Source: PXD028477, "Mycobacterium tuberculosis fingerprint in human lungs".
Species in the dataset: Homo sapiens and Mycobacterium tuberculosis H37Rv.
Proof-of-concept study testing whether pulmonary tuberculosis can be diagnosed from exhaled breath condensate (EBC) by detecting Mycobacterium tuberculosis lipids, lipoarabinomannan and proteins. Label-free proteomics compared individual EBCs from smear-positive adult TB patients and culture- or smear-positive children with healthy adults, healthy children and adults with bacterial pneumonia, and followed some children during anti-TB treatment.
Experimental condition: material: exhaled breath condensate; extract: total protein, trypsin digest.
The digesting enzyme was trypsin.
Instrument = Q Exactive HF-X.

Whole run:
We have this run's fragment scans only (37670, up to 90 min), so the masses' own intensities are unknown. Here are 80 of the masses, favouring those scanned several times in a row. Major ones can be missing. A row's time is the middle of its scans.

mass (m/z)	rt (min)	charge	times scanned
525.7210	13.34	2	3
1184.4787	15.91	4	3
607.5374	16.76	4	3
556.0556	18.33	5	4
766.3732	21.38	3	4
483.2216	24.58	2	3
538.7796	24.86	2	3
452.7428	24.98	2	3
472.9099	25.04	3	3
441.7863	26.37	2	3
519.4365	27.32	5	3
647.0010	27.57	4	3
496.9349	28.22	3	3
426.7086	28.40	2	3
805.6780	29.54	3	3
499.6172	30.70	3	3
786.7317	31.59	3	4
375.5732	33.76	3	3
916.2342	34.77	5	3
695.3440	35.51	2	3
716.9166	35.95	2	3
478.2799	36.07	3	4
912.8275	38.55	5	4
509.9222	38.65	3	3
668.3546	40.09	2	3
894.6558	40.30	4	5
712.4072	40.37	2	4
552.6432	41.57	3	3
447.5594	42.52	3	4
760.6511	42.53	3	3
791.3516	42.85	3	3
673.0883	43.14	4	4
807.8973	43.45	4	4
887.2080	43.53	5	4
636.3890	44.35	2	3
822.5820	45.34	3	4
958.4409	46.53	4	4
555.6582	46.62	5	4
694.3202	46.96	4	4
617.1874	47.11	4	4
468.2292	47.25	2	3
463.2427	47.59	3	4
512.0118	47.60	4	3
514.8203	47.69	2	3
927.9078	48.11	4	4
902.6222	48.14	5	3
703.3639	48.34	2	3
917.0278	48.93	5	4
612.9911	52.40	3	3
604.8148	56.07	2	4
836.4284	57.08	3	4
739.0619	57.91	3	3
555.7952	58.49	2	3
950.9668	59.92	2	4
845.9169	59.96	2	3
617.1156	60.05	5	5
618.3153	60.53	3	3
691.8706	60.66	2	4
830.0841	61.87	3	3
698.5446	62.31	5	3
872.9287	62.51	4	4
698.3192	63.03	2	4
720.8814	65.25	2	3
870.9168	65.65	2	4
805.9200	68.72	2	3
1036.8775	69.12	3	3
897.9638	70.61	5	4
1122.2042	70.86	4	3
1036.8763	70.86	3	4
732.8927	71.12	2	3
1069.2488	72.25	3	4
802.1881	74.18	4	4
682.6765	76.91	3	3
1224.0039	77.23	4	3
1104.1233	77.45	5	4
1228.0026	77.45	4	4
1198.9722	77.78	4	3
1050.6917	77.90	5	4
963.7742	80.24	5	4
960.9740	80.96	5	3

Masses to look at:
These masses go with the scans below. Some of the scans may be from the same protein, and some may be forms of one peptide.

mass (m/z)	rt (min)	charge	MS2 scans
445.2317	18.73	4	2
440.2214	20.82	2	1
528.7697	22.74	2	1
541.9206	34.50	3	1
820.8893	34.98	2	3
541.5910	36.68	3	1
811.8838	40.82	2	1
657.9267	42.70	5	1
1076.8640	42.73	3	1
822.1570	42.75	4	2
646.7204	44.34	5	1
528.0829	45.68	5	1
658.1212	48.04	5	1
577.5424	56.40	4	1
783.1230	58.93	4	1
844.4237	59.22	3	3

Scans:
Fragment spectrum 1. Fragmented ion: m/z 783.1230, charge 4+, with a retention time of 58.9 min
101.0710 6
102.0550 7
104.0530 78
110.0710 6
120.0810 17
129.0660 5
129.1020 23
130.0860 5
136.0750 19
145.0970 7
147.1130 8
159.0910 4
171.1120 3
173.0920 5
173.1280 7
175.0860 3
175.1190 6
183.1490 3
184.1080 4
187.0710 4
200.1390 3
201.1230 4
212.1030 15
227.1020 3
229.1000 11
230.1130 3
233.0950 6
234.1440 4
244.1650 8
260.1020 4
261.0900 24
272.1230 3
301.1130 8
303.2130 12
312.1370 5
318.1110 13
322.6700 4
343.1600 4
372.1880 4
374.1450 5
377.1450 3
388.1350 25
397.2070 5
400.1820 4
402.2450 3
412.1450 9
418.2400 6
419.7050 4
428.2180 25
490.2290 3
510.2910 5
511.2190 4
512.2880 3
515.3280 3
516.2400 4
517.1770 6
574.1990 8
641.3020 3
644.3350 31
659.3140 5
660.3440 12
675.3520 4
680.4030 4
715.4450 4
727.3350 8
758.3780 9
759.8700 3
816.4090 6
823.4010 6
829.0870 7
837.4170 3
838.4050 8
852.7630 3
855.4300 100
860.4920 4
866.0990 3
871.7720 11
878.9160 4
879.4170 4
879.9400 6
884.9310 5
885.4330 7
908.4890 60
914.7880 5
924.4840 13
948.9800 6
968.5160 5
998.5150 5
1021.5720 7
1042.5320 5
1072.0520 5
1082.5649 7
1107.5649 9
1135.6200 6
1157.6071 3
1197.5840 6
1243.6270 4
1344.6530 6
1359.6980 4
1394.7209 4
Fragment ions:
y7: 855.43
imm M: 104.05
y5: 644.34
b3: 388.14
y7^2: 428.22
int(ME): 261.09
y1-H2O: 129.10
imm F: 120.08
int(PN): 212.10
int(MEG): 318.11
y2: 303.21
y24^3: 871.77
a2: 229.10
y19^2: 1107.56
y6: 758.38
int(GAGD): 301.11
y7-NH3: 838.41
y1: 147.11
b5: 574.20
y15^2 isotope: 885.43
int(TV-CO): 173.13
y9: 1082.56
imm E: 102.06
y22^3: 829.09
imm H: 110.07
b4: 517.18
int(GA-CO): 101.07
y10: 1197.58
y11: 1344.65
y3: 418.24
y16^2: 948.98
int(ME-CO): 233.10
y14^2: 816.41
y15^2: 884.93
y18^2: 1072.05
y8: 968.52
y17^2: 998.52
y1-NH3: 130.09
int(GA): 129.07
y25^3: 914.79
int(TV): 201.12
int(EG): 187.07
int(PN-CO): 184.11
y7-NH3^2: 419.71
int(DNL): 343.16
y5^2: 322.67
int(GDV): 272.12
y7-H2O: 837.42
y23^3: 852.76
int(VA): 171.11
int(PE): 227.10
int(FDNL): 490.23
int(FDN): 377.15
Assignment: C(pyrocam)LMEGAGDVAFVKHSTVFDNLPNPEDRK (70%)

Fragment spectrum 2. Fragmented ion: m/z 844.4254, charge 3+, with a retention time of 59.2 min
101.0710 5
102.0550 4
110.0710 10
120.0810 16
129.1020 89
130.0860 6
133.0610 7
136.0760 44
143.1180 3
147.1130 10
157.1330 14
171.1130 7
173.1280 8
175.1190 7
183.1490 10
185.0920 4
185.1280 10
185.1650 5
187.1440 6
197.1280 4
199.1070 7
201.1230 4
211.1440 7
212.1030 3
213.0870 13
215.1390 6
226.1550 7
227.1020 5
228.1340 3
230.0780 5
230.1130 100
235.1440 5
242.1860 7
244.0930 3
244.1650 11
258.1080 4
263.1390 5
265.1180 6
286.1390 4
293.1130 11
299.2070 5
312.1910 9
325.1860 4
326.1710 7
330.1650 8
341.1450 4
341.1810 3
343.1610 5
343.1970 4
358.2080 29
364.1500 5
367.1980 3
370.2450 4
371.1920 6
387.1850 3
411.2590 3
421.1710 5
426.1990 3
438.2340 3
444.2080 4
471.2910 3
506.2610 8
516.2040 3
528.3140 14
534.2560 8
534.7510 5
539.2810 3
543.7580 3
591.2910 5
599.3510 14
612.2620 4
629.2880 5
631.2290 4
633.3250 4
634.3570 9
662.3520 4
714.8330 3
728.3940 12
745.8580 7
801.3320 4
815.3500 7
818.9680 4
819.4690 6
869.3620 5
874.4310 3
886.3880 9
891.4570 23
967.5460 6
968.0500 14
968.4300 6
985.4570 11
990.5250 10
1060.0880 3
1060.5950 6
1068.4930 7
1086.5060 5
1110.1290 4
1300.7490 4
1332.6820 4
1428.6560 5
Fragment ions:
y2: 230.11
imm Y: 136.08
y3: 358.21
y8: 891.46
y6: 599.35
a2: 157.13
y5: 528.31
y2-NH3: 213.09
y7: 728.39
b10: 985.46
int(YE): 293.11
a3: 244.17
y9: 990.53
b2: 185.13
b9: 886.39
int(TLD): 330.17
int(IS-CO): 173.13
b8: 815.35
int(KP): 226.16
b11-H2O: 1068.49
int(AV): 171.11
int(LK): 242.19
y1: 133.06
int(TL-CO): 187.14
int(EAGL): 371.19
int(YE-CO): 265.12
b10-NH3: 968.43
int(TL): 215.14
b9-NH3: 869.36
b6: 629.29
int(LDGG): 343.16
b11: 1086.51
int(VY-CO): 235.14
int(VY): 263.14
b15: 1428.66
int(YEAG): 421.17
int(GLK): 299.21
int(YEA): 364.15
int(DGG): 230.08
b6-NH3: 612.26
int(IS): 201.12
int(ADA): 258.11
imm E: 102.06
int(AGLK): 370.25
int(DAV): 286.14
y13: 1332.68
int(TL-H2O): 197.13
int(GGL): 228.13
y4: 471.29
int(AV-CO): 143.12
y3-NH3: 341.18
y8-NH3: 874.43
int(NE): 244.09
y2-H2O: 212.10
int(DAVT): 387.19
Assignment: AISNNEADAVTLDGGLVYEAGLKPN (99%)

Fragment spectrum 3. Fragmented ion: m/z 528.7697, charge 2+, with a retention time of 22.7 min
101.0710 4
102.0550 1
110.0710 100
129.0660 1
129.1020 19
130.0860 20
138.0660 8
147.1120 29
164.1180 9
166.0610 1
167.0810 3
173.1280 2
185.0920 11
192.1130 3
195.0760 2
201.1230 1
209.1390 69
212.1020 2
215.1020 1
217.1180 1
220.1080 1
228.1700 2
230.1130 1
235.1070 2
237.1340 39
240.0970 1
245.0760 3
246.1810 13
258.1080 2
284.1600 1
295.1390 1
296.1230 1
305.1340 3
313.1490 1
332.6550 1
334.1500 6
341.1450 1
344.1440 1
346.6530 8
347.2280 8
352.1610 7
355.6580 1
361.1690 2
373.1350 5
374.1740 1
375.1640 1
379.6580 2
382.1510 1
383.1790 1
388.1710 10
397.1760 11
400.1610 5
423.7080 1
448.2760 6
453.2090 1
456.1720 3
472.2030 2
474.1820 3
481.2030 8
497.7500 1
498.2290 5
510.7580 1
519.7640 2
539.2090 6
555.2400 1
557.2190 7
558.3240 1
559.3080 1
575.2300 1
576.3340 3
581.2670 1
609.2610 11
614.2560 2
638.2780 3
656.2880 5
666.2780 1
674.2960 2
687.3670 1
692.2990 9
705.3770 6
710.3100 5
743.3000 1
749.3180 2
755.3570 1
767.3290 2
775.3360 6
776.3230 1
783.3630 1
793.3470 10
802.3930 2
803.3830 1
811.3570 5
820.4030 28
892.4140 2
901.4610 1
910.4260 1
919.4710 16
Fragment ions:
imm H: 110.07
a2: 209.14
b2: 237.13
y1: 147.11
y7: 820.40
y1-NH3: 130.09
y1-H2O: 129.10
y8: 919.47
y2: 246.18
b5: 609.26
b7-H2O^2: 397.18
b7-H2O: 793.35
b6-H2O: 692.30
y3: 347.23
b6-H2O^2: 346.65
b4: 481.20
b3: 352.16
y4: 448.28
y6: 705.38
b3-H2O: 334.15
b7: 811.36
int(DEQ): 373.14
b6: 710.31
imm Q: 101.07
y5: 576.33
int(DE): 245.08
int(DEQT): 474.18
b5^2: 305.13
int(TV-CO): 173.13
int(QT-H2O): 212.10
parent-H2O^2: 519.76
y2-H2O: 228.17
int(EQ): 258.11
int(VDEQ): 472.20
y7-H2O: 802.39
b8-H2O: 892.41
int(VD): 215.10
b8: 910.43
b6^2: 355.66
int(VDE): 344.14
imm E: 102.06
int(EQ-H2O): 240.10
a7: 783.36
y5-NH3: 559.31
a4: 453.21
int(QT): 230.11
y6-H2O: 687.37
int(TV): 201.12
y7-NH3: 803.38
a5: 581.27
y8-H2O: 901.46
y5-H2O: 558.32
Assignment: HVDEQTTVK (99%)

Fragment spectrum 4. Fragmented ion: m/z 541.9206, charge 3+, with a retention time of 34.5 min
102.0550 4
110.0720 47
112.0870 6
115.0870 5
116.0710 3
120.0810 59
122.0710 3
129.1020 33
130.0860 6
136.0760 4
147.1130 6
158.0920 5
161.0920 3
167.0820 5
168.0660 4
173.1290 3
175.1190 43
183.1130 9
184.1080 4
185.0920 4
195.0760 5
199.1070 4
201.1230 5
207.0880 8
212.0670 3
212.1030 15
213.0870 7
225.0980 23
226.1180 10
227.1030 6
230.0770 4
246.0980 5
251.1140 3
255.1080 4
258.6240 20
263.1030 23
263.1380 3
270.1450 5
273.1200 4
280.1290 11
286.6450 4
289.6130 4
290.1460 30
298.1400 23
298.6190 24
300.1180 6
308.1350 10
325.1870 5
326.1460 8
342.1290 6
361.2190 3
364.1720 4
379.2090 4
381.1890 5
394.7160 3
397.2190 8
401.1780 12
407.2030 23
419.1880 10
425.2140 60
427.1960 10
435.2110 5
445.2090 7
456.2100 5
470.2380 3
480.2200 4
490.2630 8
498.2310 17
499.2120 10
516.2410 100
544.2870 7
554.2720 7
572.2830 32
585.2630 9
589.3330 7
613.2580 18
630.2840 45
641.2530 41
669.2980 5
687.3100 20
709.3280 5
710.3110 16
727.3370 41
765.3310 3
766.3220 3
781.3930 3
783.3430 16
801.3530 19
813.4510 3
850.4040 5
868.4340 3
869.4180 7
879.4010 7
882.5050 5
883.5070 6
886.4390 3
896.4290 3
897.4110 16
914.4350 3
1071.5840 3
Fragment ions: nothing assigned
Assignment: no reliable match

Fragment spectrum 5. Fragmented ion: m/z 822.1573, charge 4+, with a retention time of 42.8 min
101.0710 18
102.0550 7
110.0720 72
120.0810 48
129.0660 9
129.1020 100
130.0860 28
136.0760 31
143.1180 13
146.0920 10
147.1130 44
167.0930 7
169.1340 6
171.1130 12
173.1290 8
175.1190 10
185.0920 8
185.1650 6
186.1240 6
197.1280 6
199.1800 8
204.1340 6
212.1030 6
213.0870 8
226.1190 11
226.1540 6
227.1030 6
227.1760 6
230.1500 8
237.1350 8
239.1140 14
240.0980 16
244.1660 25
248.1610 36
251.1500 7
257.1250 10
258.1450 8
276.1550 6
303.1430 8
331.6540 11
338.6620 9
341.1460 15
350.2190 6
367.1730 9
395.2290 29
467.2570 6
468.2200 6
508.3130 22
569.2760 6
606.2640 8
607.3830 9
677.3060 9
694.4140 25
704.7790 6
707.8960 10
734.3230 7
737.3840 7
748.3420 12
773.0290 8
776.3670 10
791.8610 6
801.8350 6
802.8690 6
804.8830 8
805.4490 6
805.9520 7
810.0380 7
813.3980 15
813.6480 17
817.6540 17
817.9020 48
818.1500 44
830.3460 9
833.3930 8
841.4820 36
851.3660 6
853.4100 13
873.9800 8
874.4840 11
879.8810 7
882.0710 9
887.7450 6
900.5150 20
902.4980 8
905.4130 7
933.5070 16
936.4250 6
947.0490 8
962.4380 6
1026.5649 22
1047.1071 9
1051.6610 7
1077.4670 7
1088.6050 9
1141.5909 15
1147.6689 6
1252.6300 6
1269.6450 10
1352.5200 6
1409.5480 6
Fragment ions:
y1-H2O: 129.10
imm H: 110.07
parent-NH3^4: 817.90
imm F: 120.08
y1: 147.11
parent-NH3^4 isotope: 818.15
y7: 841.48
y2: 248.16
y3: 395.23
y1-NH3: 130.09
y6: 694.41
y9: 1026.56
y4: 508.31
a1: 101.07
parent-H2O^4: 817.65
b2-NH3: 240.10
y10: 1141.59
b3-NH3: 341.15
b2-H2O: 239.11
int(AV-CO): 143.12
int(AV): 171.11
b7-NH3: 776.37
y11: 1269.65
b2: 257.13
b6-H2O^2: 338.66
int(TQH): 367.17
b6-NH3: 677.31
y5: 607.38
b14-NH3^2: 830.35
y15^2: 902.50
b20^3: 773.03
y2-H2O: 230.15
b5-H2O^2: 303.14
b5-NH3: 606.26
y14^2 isotope: 805.95
b15-NH3^2: 879.88
b8-NH3: 905.41
imm E: 102.06
b10-NH3: 1077.47
y14^2: 805.45
b12-NH3: 1352.52
b16-NH3^2: 936.43
y11-NH3: 1252.63
b9-NH3: 962.44
b4-H2O: 468.22
Assignment: QQTQHAVEGDC(cam)DIH(cam)VLKQDGQFSVLFTK (45%); QQTQHAVEGDC(cam)DIHVLK(cam)QDGQFSVLFTK (15%); QQTQHAVEGDC(cam)D(cam)IHVLKQDGQFSVLFTK (5%)

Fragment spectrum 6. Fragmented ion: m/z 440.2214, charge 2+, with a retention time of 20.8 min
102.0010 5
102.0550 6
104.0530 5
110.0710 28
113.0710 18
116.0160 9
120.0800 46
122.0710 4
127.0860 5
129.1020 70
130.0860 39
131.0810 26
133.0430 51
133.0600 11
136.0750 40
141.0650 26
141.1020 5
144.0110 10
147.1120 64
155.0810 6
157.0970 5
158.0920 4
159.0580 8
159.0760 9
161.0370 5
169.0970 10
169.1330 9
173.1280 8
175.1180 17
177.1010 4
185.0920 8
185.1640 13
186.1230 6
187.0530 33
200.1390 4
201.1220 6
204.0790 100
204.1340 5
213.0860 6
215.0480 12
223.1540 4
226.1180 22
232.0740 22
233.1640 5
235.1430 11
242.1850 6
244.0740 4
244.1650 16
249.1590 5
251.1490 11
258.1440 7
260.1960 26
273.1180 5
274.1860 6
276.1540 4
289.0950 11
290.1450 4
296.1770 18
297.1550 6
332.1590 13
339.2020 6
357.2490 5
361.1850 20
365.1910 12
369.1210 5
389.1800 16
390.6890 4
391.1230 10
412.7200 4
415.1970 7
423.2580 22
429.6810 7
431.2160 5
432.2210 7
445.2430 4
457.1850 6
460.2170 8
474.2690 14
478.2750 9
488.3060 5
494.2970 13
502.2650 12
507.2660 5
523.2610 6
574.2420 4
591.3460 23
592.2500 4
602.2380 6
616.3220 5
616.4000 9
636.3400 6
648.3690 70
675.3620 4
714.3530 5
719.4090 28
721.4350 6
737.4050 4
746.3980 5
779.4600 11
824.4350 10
Fragment ions:
a2: 204.08
y1-H2O: 129.10
y6: 648.37
y1: 147.11
a1: 133.04
imm Y: 136.08
y1-NH3: 130.09
y7: 719.41
y2: 260.20
y5: 591.35
int(AGP): 226.12
b2: 232.07
y3: 423.26
y5^2: 296.18
int(GPAY): 389.18
int(PAY): 332.16
y4: 494.30
b3: 289.10
y2-H2O: 242.19
int(AGPA): 297.16
b5: 457.19
b6-H2O: 602.24
parent-H2O^2: 431.22
int(PAYL): 445.24
Assignment: C(cam)AGPAYLK (99%)

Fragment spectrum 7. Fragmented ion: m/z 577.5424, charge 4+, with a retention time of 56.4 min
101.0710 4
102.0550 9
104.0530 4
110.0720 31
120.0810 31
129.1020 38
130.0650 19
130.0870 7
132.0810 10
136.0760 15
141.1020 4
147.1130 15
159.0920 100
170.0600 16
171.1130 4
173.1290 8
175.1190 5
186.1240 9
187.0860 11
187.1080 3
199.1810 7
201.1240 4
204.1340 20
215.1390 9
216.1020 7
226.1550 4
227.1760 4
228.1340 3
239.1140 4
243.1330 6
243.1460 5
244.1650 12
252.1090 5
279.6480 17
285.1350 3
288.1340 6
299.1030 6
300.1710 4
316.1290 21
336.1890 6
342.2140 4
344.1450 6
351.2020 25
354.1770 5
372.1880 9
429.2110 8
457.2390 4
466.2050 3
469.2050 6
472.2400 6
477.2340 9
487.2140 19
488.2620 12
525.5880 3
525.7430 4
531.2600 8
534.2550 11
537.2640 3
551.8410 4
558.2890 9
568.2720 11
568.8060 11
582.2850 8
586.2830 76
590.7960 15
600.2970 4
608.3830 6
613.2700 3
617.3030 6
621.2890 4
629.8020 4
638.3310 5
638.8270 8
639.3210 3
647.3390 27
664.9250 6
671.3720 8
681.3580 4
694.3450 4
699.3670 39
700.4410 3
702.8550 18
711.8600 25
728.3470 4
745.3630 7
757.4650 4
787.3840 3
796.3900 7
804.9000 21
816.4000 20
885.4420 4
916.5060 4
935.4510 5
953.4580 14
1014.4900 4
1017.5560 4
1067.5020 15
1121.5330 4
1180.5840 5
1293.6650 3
Fragment ions:
imm W: 159.09
b6: 586.28
b7: 699.37
y1-H2O: 129.10
imm H: 110.07
imm F: 120.08
y11^2: 647.34
y3: 351.20
y12^2: 711.86
y13^2: 804.90
int(WE): 316.13
y2: 204.13
y7: 816.40
b5: 487.21
y12-H2O^2: 702.86
y1: 147.11
y9: 1067.50
y10^2: 590.80
y8: 953.46
y4: 488.26
b6-H2O: 568.27
y9^2: 534.26
a6: 558.29
y8^2: 477.23
imm E: 102.06
y2-H2O: 186.12
int(EL-CO): 215.14
b4: 372.19
a7: 671.37
y10-NH3^2: 582.29
int(IWE): 429.21
y11-NH3^2: 638.83
int(LL-CO): 199.18
y1-NH3: 130.09
y6: 745.36
y13-NH3^2: 796.39
b5-H2O: 469.21
y5: 617.30
int(KEDV): 472.24
int(EDV): 344.15
int(EL): 243.13
int(WE-CO): 288.13
y8-H2O: 935.45
b4-H2O: 354.18
b3: 243.15
y10: 1180.58
y11-H2O^2: 638.33
int(NH): 252.11
b8: 885.44
b9: 1014.49
int(LL): 227.18
b7-H2O: 681.36
imm Q: 101.07
int(IW): 300.17
y9-NH3^2: 525.74
b6-NH3^2: 285.14
y11: 1293.67
int(LN): 228.13
int(HAQE): 466.21
y2-NH3: 187.11
Assignment: GGKEDVIWELLNHAQEHFGK (99%)

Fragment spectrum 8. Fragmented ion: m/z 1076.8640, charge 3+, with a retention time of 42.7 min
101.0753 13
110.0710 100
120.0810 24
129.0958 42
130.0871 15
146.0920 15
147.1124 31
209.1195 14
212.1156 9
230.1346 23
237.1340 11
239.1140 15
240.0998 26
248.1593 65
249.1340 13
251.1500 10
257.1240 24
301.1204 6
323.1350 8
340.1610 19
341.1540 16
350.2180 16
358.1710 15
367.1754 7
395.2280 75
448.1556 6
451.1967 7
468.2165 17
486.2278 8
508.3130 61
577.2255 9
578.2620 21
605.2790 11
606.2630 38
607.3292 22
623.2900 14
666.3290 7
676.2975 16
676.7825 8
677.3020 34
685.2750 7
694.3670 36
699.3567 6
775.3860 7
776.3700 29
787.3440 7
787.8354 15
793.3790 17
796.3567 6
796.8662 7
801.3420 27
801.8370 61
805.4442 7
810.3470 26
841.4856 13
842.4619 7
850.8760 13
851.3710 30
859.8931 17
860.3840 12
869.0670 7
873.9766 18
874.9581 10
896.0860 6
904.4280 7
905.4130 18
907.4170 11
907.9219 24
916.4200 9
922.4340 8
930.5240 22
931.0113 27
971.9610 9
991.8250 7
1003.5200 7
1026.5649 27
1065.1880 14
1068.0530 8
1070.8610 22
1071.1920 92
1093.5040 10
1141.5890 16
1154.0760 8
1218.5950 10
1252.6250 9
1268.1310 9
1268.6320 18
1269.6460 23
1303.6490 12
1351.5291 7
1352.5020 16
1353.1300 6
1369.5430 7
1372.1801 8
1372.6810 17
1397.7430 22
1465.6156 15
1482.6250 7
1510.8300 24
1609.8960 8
Fragment ions:
imm H: 110.07
parent-NH3^3: 1071.19
y3: 395.23
y2: 248.16
b14-NH3^2: 801.84
y4: 508.31
b5-NH3: 606.26
b6-NH3: 677.30
y1: 147.11
b15-NH3^2: 851.37
b7-NH3: 776.37
y9: 1026.56
b14-H2O^2: 801.34
b14^2: 810.35
b2-NH3: 240.10
b2: 257.12
imm F: 120.08
y13: 1510.83
y11: 1269.65
parent-H2O^3: 1070.86
y16^2: 930.52
y12: 1397.74
b3-H2O: 340.16
b8-NH3: 905.41
y22^2 isotope: 1268.63
y15^2: 873.98
y24^2 isotope: 1372.68
b4-H2O: 468.22
int(IHV): 350.22
y10: 1141.59
y1-NH3: 130.09
b2-H2O: 239.11
b3: 358.17
b5: 623.29
b15-H2O^2: 850.88
y7: 841.49
y23^2: 1303.65
b5-H2O: 605.28
b16-H2O^2: 907.42
int(HV): 237.13
y21^2: 1218.60
b19-NH3^2: 1093.50
int(IH): 251.15
y22^2: 1268.13
y11-NH3: 1252.63
b17-NH3^2: 971.96
b16^2: 916.42
b8: 922.43
y24^2: 1372.18
y20^2: 1154.08
y14: 1609.90
b4: 486.23
y18^2: 1068.05
b12-H2O: 1351.53
b8-H2O: 904.43
b7-H2O: 775.39
b12^2: 685.28
int(TQH): 367.18
y14^2: 805.44
b13: 1482.63
b12: 1369.54
Assignment: QQTQHAVEGDC(cam)DIHVLKQDGQFSVLFTK (99%)

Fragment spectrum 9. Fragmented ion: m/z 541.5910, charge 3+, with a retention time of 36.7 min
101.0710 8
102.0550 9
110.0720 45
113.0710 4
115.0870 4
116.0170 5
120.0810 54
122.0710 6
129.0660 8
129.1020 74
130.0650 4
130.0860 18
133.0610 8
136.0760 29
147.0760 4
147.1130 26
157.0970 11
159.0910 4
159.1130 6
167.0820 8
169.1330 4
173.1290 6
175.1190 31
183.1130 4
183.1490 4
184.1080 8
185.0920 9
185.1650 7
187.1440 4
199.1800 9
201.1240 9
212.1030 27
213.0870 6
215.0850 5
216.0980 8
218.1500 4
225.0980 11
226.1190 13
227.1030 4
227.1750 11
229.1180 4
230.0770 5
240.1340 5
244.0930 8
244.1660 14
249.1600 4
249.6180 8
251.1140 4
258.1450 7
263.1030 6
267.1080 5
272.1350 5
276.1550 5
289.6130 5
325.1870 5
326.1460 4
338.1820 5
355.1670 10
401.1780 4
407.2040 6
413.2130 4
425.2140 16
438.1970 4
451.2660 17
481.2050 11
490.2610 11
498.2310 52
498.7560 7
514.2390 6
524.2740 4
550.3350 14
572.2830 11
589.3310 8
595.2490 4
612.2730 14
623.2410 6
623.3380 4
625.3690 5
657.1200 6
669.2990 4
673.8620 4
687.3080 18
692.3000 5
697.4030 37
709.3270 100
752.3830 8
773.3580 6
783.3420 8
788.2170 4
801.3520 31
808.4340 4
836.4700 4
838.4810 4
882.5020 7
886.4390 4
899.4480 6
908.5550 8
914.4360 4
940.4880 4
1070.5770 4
Fragment ions:
y6: 709.33
imm F: 120.08
y4: 498.23
imm H: 110.07
y1: 175.12
b7: 801.35
int(PN): 212.10
b6: 687.31
b4: 425.21
y5: 612.27
b5: 572.28
y4-NH3: 481.21
b2: 225.10
y6^2: 355.17
int(TV): 201.12
imm E: 102.06
y4^2: 249.62
int(PN-CO): 184.11
b7-H2O: 783.34
b4-H2O: 407.20
int(FD): 263.10
int(TV-CO): 173.13
a7: 773.36
int(NLP): 325.19
y2: 272.14
int(DN): 230.08
y6-NH3: 692.30
b8: 914.44
y3: 401.18
int(PNPE): 438.20
a8: 886.44
b6-H2O: 669.30
b3: 326.15
int(PE): 227.10
y5-NH3: 595.25
int(TV-H2O): 183.11
Assignment: HSTVFDNLPNPED(-h2o)R (85%)

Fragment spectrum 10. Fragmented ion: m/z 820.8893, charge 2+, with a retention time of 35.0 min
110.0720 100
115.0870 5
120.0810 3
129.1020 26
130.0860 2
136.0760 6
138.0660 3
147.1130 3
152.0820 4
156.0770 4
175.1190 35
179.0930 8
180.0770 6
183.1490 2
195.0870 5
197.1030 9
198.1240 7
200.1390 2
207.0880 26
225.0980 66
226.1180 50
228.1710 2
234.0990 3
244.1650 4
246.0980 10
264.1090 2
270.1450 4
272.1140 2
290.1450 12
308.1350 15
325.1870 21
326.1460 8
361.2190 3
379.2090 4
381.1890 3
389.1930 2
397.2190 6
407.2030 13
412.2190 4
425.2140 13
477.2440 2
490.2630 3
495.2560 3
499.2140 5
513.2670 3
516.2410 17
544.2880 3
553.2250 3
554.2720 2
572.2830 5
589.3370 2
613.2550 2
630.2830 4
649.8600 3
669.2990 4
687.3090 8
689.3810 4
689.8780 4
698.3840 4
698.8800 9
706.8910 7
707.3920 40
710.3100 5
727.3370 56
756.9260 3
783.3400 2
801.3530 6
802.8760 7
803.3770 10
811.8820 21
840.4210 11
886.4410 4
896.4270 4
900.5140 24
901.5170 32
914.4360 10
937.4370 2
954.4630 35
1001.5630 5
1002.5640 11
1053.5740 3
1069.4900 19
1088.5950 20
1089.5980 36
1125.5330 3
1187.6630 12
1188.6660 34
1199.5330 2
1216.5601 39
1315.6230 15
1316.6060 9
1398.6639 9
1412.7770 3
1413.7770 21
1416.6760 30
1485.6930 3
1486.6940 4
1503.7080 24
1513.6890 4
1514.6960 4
Relative to scan 9, the neutral mass is about 18.01 Da heavier. Shared peaks include scan 9's b2, b3, b4, b5, b6, b7, b8 and y1. Shifted by that mass: that scan's y2 to 290.15, y4 to 516.24, y5 to 630.28, y6 to 727.34.
Fragment ions:
imm H: 110.07
b2: 225.10
y6: 727.34
y10: 1216.56
y1: 175.12
y8: 954.46
y12: 1416.68
b2-H2O: 207.09
y13: 1503.71
int(NLP): 325.19
parent-H2O^2: 811.88
y9: 1069.49
y4: 516.24
y11: 1315.62
b3-H2O: 308.14
b4-H2O: 407.20
b4: 425.21
y2: 290.15
y7: 840.42
b8: 914.44
a2: 197.10
y12-H2O: 1398.66
b3: 326.15
b6: 687.31
b7: 801.35
a4: 397.22
y4-NH3: 499.21
b5: 572.28
y6-NH3: 710.31
b6-H2O: 669.30
b8-H2O: 896.43
a8: 886.44
y5: 630.28
y13-H2O isotope: 1486.69
a5: 544.29
imm F: 120.08
b10: 1125.53
int(PNPED): 553.23
y13-H2O: 1485.69
y8-NH3: 937.44
b7-H2O: 783.34
y10-NH3: 1199.53
b5-H2O: 554.27
y5-NH3: 613.26
Assignment: HSTVFDNLPNPEDR (99%)
Apparently also in the isolation window: KVPQVSTPTLVEVSR [z=2] - b2 228.17, y3 361.22, y4 490.26, y8 900.51, y9 1001.56, y10 1088.60, y11 1187.66, y13 1412.78

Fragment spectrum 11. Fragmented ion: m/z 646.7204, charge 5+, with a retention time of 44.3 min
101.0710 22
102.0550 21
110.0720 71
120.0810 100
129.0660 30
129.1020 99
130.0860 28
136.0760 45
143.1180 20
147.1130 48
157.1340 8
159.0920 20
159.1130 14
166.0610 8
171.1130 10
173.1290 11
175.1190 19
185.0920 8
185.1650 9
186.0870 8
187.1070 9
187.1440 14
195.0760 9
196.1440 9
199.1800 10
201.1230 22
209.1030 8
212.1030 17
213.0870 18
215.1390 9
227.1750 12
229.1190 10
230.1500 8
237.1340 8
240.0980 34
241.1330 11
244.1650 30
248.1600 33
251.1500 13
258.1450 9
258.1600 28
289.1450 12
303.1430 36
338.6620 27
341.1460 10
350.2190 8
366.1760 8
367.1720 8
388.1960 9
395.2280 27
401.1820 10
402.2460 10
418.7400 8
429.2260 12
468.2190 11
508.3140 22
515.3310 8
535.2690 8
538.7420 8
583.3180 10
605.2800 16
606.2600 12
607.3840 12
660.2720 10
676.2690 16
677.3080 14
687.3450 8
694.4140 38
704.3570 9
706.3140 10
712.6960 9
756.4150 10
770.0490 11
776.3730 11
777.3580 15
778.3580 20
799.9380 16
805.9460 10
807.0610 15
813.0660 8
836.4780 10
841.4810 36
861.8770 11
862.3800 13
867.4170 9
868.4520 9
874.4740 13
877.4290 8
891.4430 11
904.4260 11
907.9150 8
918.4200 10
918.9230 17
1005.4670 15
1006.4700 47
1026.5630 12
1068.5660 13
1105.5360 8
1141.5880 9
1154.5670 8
Against scan 8, this peptide measures about 1.00 Da heavier. Recurring here: scan 8's y1, y2, y3, y4, y7, y9 and y10. Shifted by that mass, divided by the ion's charge: that scan's y14^2 to 805.95, y15^2 to 874.47, y20^2 to 1154.57.
Fragment ions:
imm F: 120.08
y1-H2O: 129.10
imm H: 110.07
y1: 147.11
y6: 694.41
b5-H2O^2: 303.14
y7: 841.48
b2-NH3: 240.10
y2: 248.16
y1-NH3: 130.09
b6-H2O^2: 338.66
y3: 395.23
int(VE-CO): 201.12
y4: 508.31
a1: 101.07
imm E: 102.06
int(AV-CO): 143.12
b12-H2O^2: 676.27
b5-H2O: 605.28
b6-NH3: 677.31
int(SV-CO): 159.11
int(IH): 251.15
y15^2: 874.47
y5: 607.38
y9: 1026.56
b5-NH3: 606.26
b4-H2O: 468.22
b7-NH3: 776.37
y20^3: 770.05
b8-H2O: 904.43
y14^2: 805.95
y13^2: 756.42
int(AV): 171.11
b3-NH3: 341.15
y15^3: 583.32
int(VE): 229.12
y18^3: 712.70
y10: 1141.59
int(SV): 187.11
b7-H2O^2: 388.20
int(KQ(deam)): 258.15
int(HV): 237.13
int(DIH): 366.18
int(IHV): 350.22
y21^3: 813.07
y2-H2O: 230.15
int(TQH): 367.17
y20^2: 1154.57
int(HA): 209.10
b16-NH3^2: 907.92
b10-H2O^2: 538.74
int(GQ): 186.09
Assignment: QQTQHAVEGDC(cam)DIHVLKQ(deam)DGQFSVLFTK (90%)

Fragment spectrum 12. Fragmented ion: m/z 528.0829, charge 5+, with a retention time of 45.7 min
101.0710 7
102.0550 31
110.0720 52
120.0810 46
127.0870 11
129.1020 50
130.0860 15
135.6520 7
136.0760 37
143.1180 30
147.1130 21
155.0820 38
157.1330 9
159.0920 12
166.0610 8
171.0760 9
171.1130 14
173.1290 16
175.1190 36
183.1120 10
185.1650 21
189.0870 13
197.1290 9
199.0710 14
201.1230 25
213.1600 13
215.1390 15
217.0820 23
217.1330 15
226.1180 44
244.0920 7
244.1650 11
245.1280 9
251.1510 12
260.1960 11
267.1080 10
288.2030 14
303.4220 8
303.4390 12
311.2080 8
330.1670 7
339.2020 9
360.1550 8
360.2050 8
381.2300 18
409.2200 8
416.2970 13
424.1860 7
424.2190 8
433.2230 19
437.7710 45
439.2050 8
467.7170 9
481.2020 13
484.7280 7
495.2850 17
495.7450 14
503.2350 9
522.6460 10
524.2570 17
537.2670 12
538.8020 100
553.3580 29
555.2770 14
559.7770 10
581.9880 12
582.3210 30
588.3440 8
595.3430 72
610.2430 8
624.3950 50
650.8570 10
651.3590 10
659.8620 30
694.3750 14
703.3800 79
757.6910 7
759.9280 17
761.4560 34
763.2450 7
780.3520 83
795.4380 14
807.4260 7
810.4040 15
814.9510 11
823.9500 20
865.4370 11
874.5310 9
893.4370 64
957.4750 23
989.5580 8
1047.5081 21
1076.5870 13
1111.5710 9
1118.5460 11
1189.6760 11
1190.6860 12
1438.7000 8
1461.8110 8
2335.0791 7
Fragment ions:
y9^2: 538.80
b7: 780.35
y12^2: 703.38
y10^2: 595.34
b8: 893.44
imm H: 110.07
y5: 624.40
y7^2: 437.77
int(PGA): 226.12
int(PG): 155.08
y1: 175.12
y6: 761.46
imm E: 102.06
y11^2: 659.86
a2: 143.12
y4: 553.36
int(LS): 201.12
int(SE): 217.08
b10: 1047.51
y15^2: 823.95
y6^2: 381.23
b10^2: 524.26
y8^2: 495.29
y13^2: 759.93
int(LS-CO): 173.13
int(PGALSE): 555.28
b2: 171.11
int(SE-H2O): 199.07
b9^2: 495.75
y12-H2O^2: 694.38
y2: 288.20
y14^2: 795.44
y9: 1076.59
int(SE-CO): 189.09
y3: 416.30
int(HLDD): 481.20
y16^3: 581.99
int(HL): 251.15
y10 isotope: 1190.69
b11: 1118.55
int(PG-CO): 127.09
a8: 865.44
y15-H2O^2: 814.95
y10: 1189.68
y11-NH3^2: 651.36
int(LS-H2O): 183.11
int(EH): 267.11
y11-H2O^2: 650.86
b11^2: 559.78
int(LPGA): 339.20
y7: 874.53
y8: 989.56
int(LSE): 330.17
Assignment: AVEHLDDLPGALSELSDLHAHKLR (99%)

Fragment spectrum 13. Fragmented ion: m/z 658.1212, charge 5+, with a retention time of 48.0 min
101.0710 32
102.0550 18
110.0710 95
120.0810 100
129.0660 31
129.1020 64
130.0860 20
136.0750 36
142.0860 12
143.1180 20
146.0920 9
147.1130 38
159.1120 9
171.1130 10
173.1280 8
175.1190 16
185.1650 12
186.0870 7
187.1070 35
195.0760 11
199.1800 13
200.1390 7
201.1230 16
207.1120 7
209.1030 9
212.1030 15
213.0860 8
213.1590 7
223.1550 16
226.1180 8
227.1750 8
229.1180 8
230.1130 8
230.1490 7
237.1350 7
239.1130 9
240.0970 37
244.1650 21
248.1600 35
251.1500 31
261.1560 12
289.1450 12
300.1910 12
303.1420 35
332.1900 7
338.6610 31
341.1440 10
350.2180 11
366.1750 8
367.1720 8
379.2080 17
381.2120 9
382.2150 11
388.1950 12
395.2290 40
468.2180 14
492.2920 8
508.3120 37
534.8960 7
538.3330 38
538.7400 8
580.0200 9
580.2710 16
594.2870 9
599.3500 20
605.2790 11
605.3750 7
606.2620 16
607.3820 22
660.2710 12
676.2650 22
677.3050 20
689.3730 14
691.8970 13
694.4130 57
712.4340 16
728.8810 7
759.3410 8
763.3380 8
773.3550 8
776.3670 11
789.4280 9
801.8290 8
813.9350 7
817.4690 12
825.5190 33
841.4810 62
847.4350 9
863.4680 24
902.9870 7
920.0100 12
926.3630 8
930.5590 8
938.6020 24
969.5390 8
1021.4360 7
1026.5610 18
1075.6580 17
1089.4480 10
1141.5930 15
Fragment ions:
imm F: 120.08
imm H: 110.07
y1-H2O: 129.10
y7: 841.48
y6: 694.41
y3: 395.23
y1: 147.11
b2-NH3: 240.10
y4: 508.31
b5-H2O^2: 303.14
y2: 248.16
int(SV): 187.11
a1: 101.07
b6-H2O^2: 338.66
int(IH): 251.15
y5: 607.38
b12-H2O^2: 676.27
b6-NH3: 677.31
y1-NH3: 130.09
int(AV-CO): 143.12
imm E: 102.06
y9: 1026.56
int(IH-CO): 223.16
b5-NH3: 606.26
int(VE-CO): 201.12
y10: 1141.59
int(QT-H2O): 212.10
b4-H2O: 468.22
int(VL-CO): 185.17
int(LK(cm)): 300.19
b7-H2O^2: 388.20
int(IHV): 350.22
b5-H2O: 605.28
b7-NH3: 776.37
int(AV): 171.11
b3-NH3: 341.14
int(SV-CO): 159.11
b2-H2O: 239.11
int(HA): 209.10
int(DIH): 366.18
int(VE): 229.12
y8: 969.54
b20^3: 773.36
b10-H2O^2: 538.74
int(TQH): 367.17
int(QT): 230.11
b14-NH3^2: 801.83
y2-H2O: 230.15
int(VL): 213.16
y15^2: 902.99
int(HV): 237.14
int(GQ): 186.09
Assignment: QQTQHAVEGDC(cam)DIHVLK(cm)QDGQFSVLFTK (35%)

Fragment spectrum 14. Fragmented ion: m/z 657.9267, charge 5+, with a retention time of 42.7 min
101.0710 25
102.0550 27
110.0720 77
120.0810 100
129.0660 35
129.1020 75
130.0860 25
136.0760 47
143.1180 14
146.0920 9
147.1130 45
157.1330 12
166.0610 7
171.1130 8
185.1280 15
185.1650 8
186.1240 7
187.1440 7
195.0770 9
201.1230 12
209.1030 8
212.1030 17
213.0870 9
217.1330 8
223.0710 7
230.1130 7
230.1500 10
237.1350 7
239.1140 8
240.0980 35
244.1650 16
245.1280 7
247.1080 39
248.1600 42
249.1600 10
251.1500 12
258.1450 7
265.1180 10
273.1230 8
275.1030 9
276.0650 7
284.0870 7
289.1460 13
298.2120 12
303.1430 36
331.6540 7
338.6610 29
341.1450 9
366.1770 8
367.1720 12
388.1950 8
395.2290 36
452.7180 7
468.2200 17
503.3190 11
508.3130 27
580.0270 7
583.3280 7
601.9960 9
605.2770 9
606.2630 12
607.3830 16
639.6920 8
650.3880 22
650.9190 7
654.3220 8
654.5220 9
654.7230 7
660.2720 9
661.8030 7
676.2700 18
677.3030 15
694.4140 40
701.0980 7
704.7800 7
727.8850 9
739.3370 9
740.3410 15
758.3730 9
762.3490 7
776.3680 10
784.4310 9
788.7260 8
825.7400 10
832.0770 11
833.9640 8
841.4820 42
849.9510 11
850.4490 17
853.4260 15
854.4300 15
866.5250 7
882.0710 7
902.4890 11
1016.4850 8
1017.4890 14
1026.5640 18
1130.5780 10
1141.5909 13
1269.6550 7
Compared with scan 8, this peptide measures about 57.03 Da heavier. Recurring here: that scan's y1, y2, y3, y4, y7, y9, y10 and y11. Shifted by that mass, divided by the ion's charge: that scan's y14^2 to 833.96, y15^2 to 902.49.
Fragment ions:
imm F: 120.08
imm H: 110.07
y1-H2O: 129.10
y1: 147.11
y7: 841.48
y2: 248.16
y6: 694.41
b5-H2O^2: 303.14
y3: 395.23
b2-NH3: 240.10
b6-H2O^2: 338.66
imm E: 102.06
y4: 508.31
y1-NH3: 130.09
a1: 101.07
y9: 1026.56
b12-H2O^2: 676.27
int(QT-H2O): 212.10
b4-H2O: 468.22
y5: 607.38
b6-NH3: 677.30
int(AV-CO): 143.12
y10: 1141.59
b5-NH3: 606.26
int(IH): 251.15
int(TQH): 367.17
y15^2: 902.49
y2-H2O: 230.15
b7-NH3: 776.37
y12^2: 727.89
y15^3: 602.00
b3-NH3: 341.15
y13^2: 784.43
b5-H2O: 605.28
parent-NH3^5: 654.52
int(AV): 171.11
int(DIH): 366.18
y16^3: 639.69
y14^2: 833.96
int(HA): 209.10
b2-H2O: 239.11
b7-H2O^2: 388.20
parent-H2O^5: 654.32
y20^3: 788.73
y11: 1269.66
int(DC(cam)): 276.07
int(QT): 230.11
parent-NH3^5 isotope: 654.72
int(HV): 237.14
b8-H2O^2: 452.72
Assignment: QQTQHAVEGDC(cam)DIHVLK(cam)QDGQFSVLFTK (90%)

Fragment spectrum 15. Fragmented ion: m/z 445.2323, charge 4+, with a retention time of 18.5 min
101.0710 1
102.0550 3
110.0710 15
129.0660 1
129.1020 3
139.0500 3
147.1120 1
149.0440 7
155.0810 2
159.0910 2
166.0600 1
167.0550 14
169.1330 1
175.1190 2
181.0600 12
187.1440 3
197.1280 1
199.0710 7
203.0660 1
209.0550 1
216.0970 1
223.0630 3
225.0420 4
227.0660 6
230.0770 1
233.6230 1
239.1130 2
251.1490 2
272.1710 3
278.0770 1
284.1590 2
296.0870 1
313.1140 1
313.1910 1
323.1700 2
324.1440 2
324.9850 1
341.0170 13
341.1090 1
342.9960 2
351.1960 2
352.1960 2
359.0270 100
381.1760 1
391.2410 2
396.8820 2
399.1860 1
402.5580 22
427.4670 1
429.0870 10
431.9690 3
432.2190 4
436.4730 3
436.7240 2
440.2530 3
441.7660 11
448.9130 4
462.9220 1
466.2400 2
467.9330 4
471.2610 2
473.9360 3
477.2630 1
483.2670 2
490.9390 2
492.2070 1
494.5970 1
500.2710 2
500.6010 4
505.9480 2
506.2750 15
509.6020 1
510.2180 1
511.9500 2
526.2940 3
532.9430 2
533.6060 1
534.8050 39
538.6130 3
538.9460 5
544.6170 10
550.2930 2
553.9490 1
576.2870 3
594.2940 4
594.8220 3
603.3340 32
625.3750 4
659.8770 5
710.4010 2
Fragment ions:
y8^2: 534.81
y9^2: 603.33
y9^3: 402.56
imm H: 110.07
y7^2: 441.77
b2-H2O: 227.07
y10^2: 659.88
y5: 625.38
a1: 102.06
y10^3: 440.25
y8-NH3^2: 526.29
y2: 272.17
y9-NH3^2: 594.82
y11^3: 473.94
int(NTIH): 466.24
y12^3: 511.95
int(TRPQ): 483.27
y1: 175.12
y11^2: 710.40
imm W: 159.09
y13^3: 550.29
int(TIH): 352.20
y6^2: 391.24
imm Q: 101.07
y5^2: 313.19
b3-H2O: 341.11
Assignment: EDNTIHWTRPQKPR (99%)

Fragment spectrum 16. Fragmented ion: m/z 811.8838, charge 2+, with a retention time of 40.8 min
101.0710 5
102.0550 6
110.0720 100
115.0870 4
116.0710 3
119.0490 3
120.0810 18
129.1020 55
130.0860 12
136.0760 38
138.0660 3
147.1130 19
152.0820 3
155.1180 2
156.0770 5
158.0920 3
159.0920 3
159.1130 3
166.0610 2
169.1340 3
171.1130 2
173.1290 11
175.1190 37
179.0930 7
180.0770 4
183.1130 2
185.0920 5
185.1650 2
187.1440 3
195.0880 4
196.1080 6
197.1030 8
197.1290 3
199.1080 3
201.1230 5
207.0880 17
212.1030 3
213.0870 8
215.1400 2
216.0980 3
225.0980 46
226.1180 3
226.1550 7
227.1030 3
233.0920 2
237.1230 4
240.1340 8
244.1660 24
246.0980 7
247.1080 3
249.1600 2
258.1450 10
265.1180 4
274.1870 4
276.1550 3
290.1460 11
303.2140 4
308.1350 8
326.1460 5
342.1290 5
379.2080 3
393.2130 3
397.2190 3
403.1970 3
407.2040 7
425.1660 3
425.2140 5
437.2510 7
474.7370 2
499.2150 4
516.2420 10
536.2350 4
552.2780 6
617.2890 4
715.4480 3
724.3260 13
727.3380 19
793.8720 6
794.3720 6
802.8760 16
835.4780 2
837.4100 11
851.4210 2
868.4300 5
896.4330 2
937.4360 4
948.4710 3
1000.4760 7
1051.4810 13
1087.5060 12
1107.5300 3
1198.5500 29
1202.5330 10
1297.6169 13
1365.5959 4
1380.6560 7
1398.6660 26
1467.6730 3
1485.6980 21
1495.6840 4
Same neutral mass as scan 9, in a different charge state, but 4 min later. A modification may sit on another residue here, which would move the fragments between the two sites. The peaks in common include scan 9's b2, b3, b4 and y1.
Fragment ions:
imm H: 110.07
b2: 225.10
y1: 175.12
y10: 1198.55
y12: 1398.67
y13: 1485.70
y6: 727.34
imm F: 120.08
b2-H2O: 207.09
parent-H2O^2: 802.88
y11: 1297.62
y9: 1051.48
int(TV-CO): 173.13
y2: 290.15
y4: 516.24
b3-H2O: 308.14
a2: 197.10
y12-H2O: 1380.66
b4-H2O: 407.20
imm E: 102.06
b3: 326.15
int(PED): 342.13
int(TV): 201.12
a8: 868.43
b4: 425.21
y4-NH3: 499.22
y8-NH3: 937.44
int(PN): 212.10
int(PE): 227.10
b10: 1107.53
y1-NH3: 158.09
a4: 397.22
int(PE-CO): 199.11
int(TV-H2O): 183.11
b8: 896.43
Assignment: HSTVFD(-h2o)NLPNPEDR (90%)

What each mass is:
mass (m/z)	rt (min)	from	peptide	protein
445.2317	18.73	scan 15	EDNTIHWTRPQKPR	-
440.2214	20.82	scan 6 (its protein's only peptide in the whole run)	C(cam)AGPAYLK	CPN2 (rests on one peptide)
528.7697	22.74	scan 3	HVDEQTTVK	-
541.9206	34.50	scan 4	unknown	-
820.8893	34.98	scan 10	HSTVFDNLPNPEDR	-
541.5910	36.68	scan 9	HSTVFDNLPNPED(-h2o)R	-
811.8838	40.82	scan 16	HSTVFD(-h2o)NLPNPEDR	-
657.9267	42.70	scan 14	QQTQHAVEGDC(cam)DIHVLK(cam)QDGQFSVLFTK	-
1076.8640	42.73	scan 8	QQTQHAVEGDC(cam)DIHVLKQDGQFSVLFTK	-
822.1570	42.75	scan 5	QQTQHAVEGDC(cam)DIH(cam)VLKQDGQFSVLFTK (only a guess)	-
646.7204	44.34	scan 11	QQTQHAVEGDC(cam)DIHVLKQ(deam)DGQFSVLFTK	-
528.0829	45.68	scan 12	AVEHLDDLPGALSELSDLHAHKLR	-
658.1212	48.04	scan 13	QQTQHAVEGDC(cam)DIHVLK(cm)QDGQFSVLFTK (only a guess)	-
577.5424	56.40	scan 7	GGKEDVIWELLNHAQEHFGK	-
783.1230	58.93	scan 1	C(pyrocam)LMEGAGDVAFVKHSTVFDNLPNPEDRK (uncertain)	-
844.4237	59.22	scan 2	AISNNEADAVTLDGGLVYEAGLKPN	-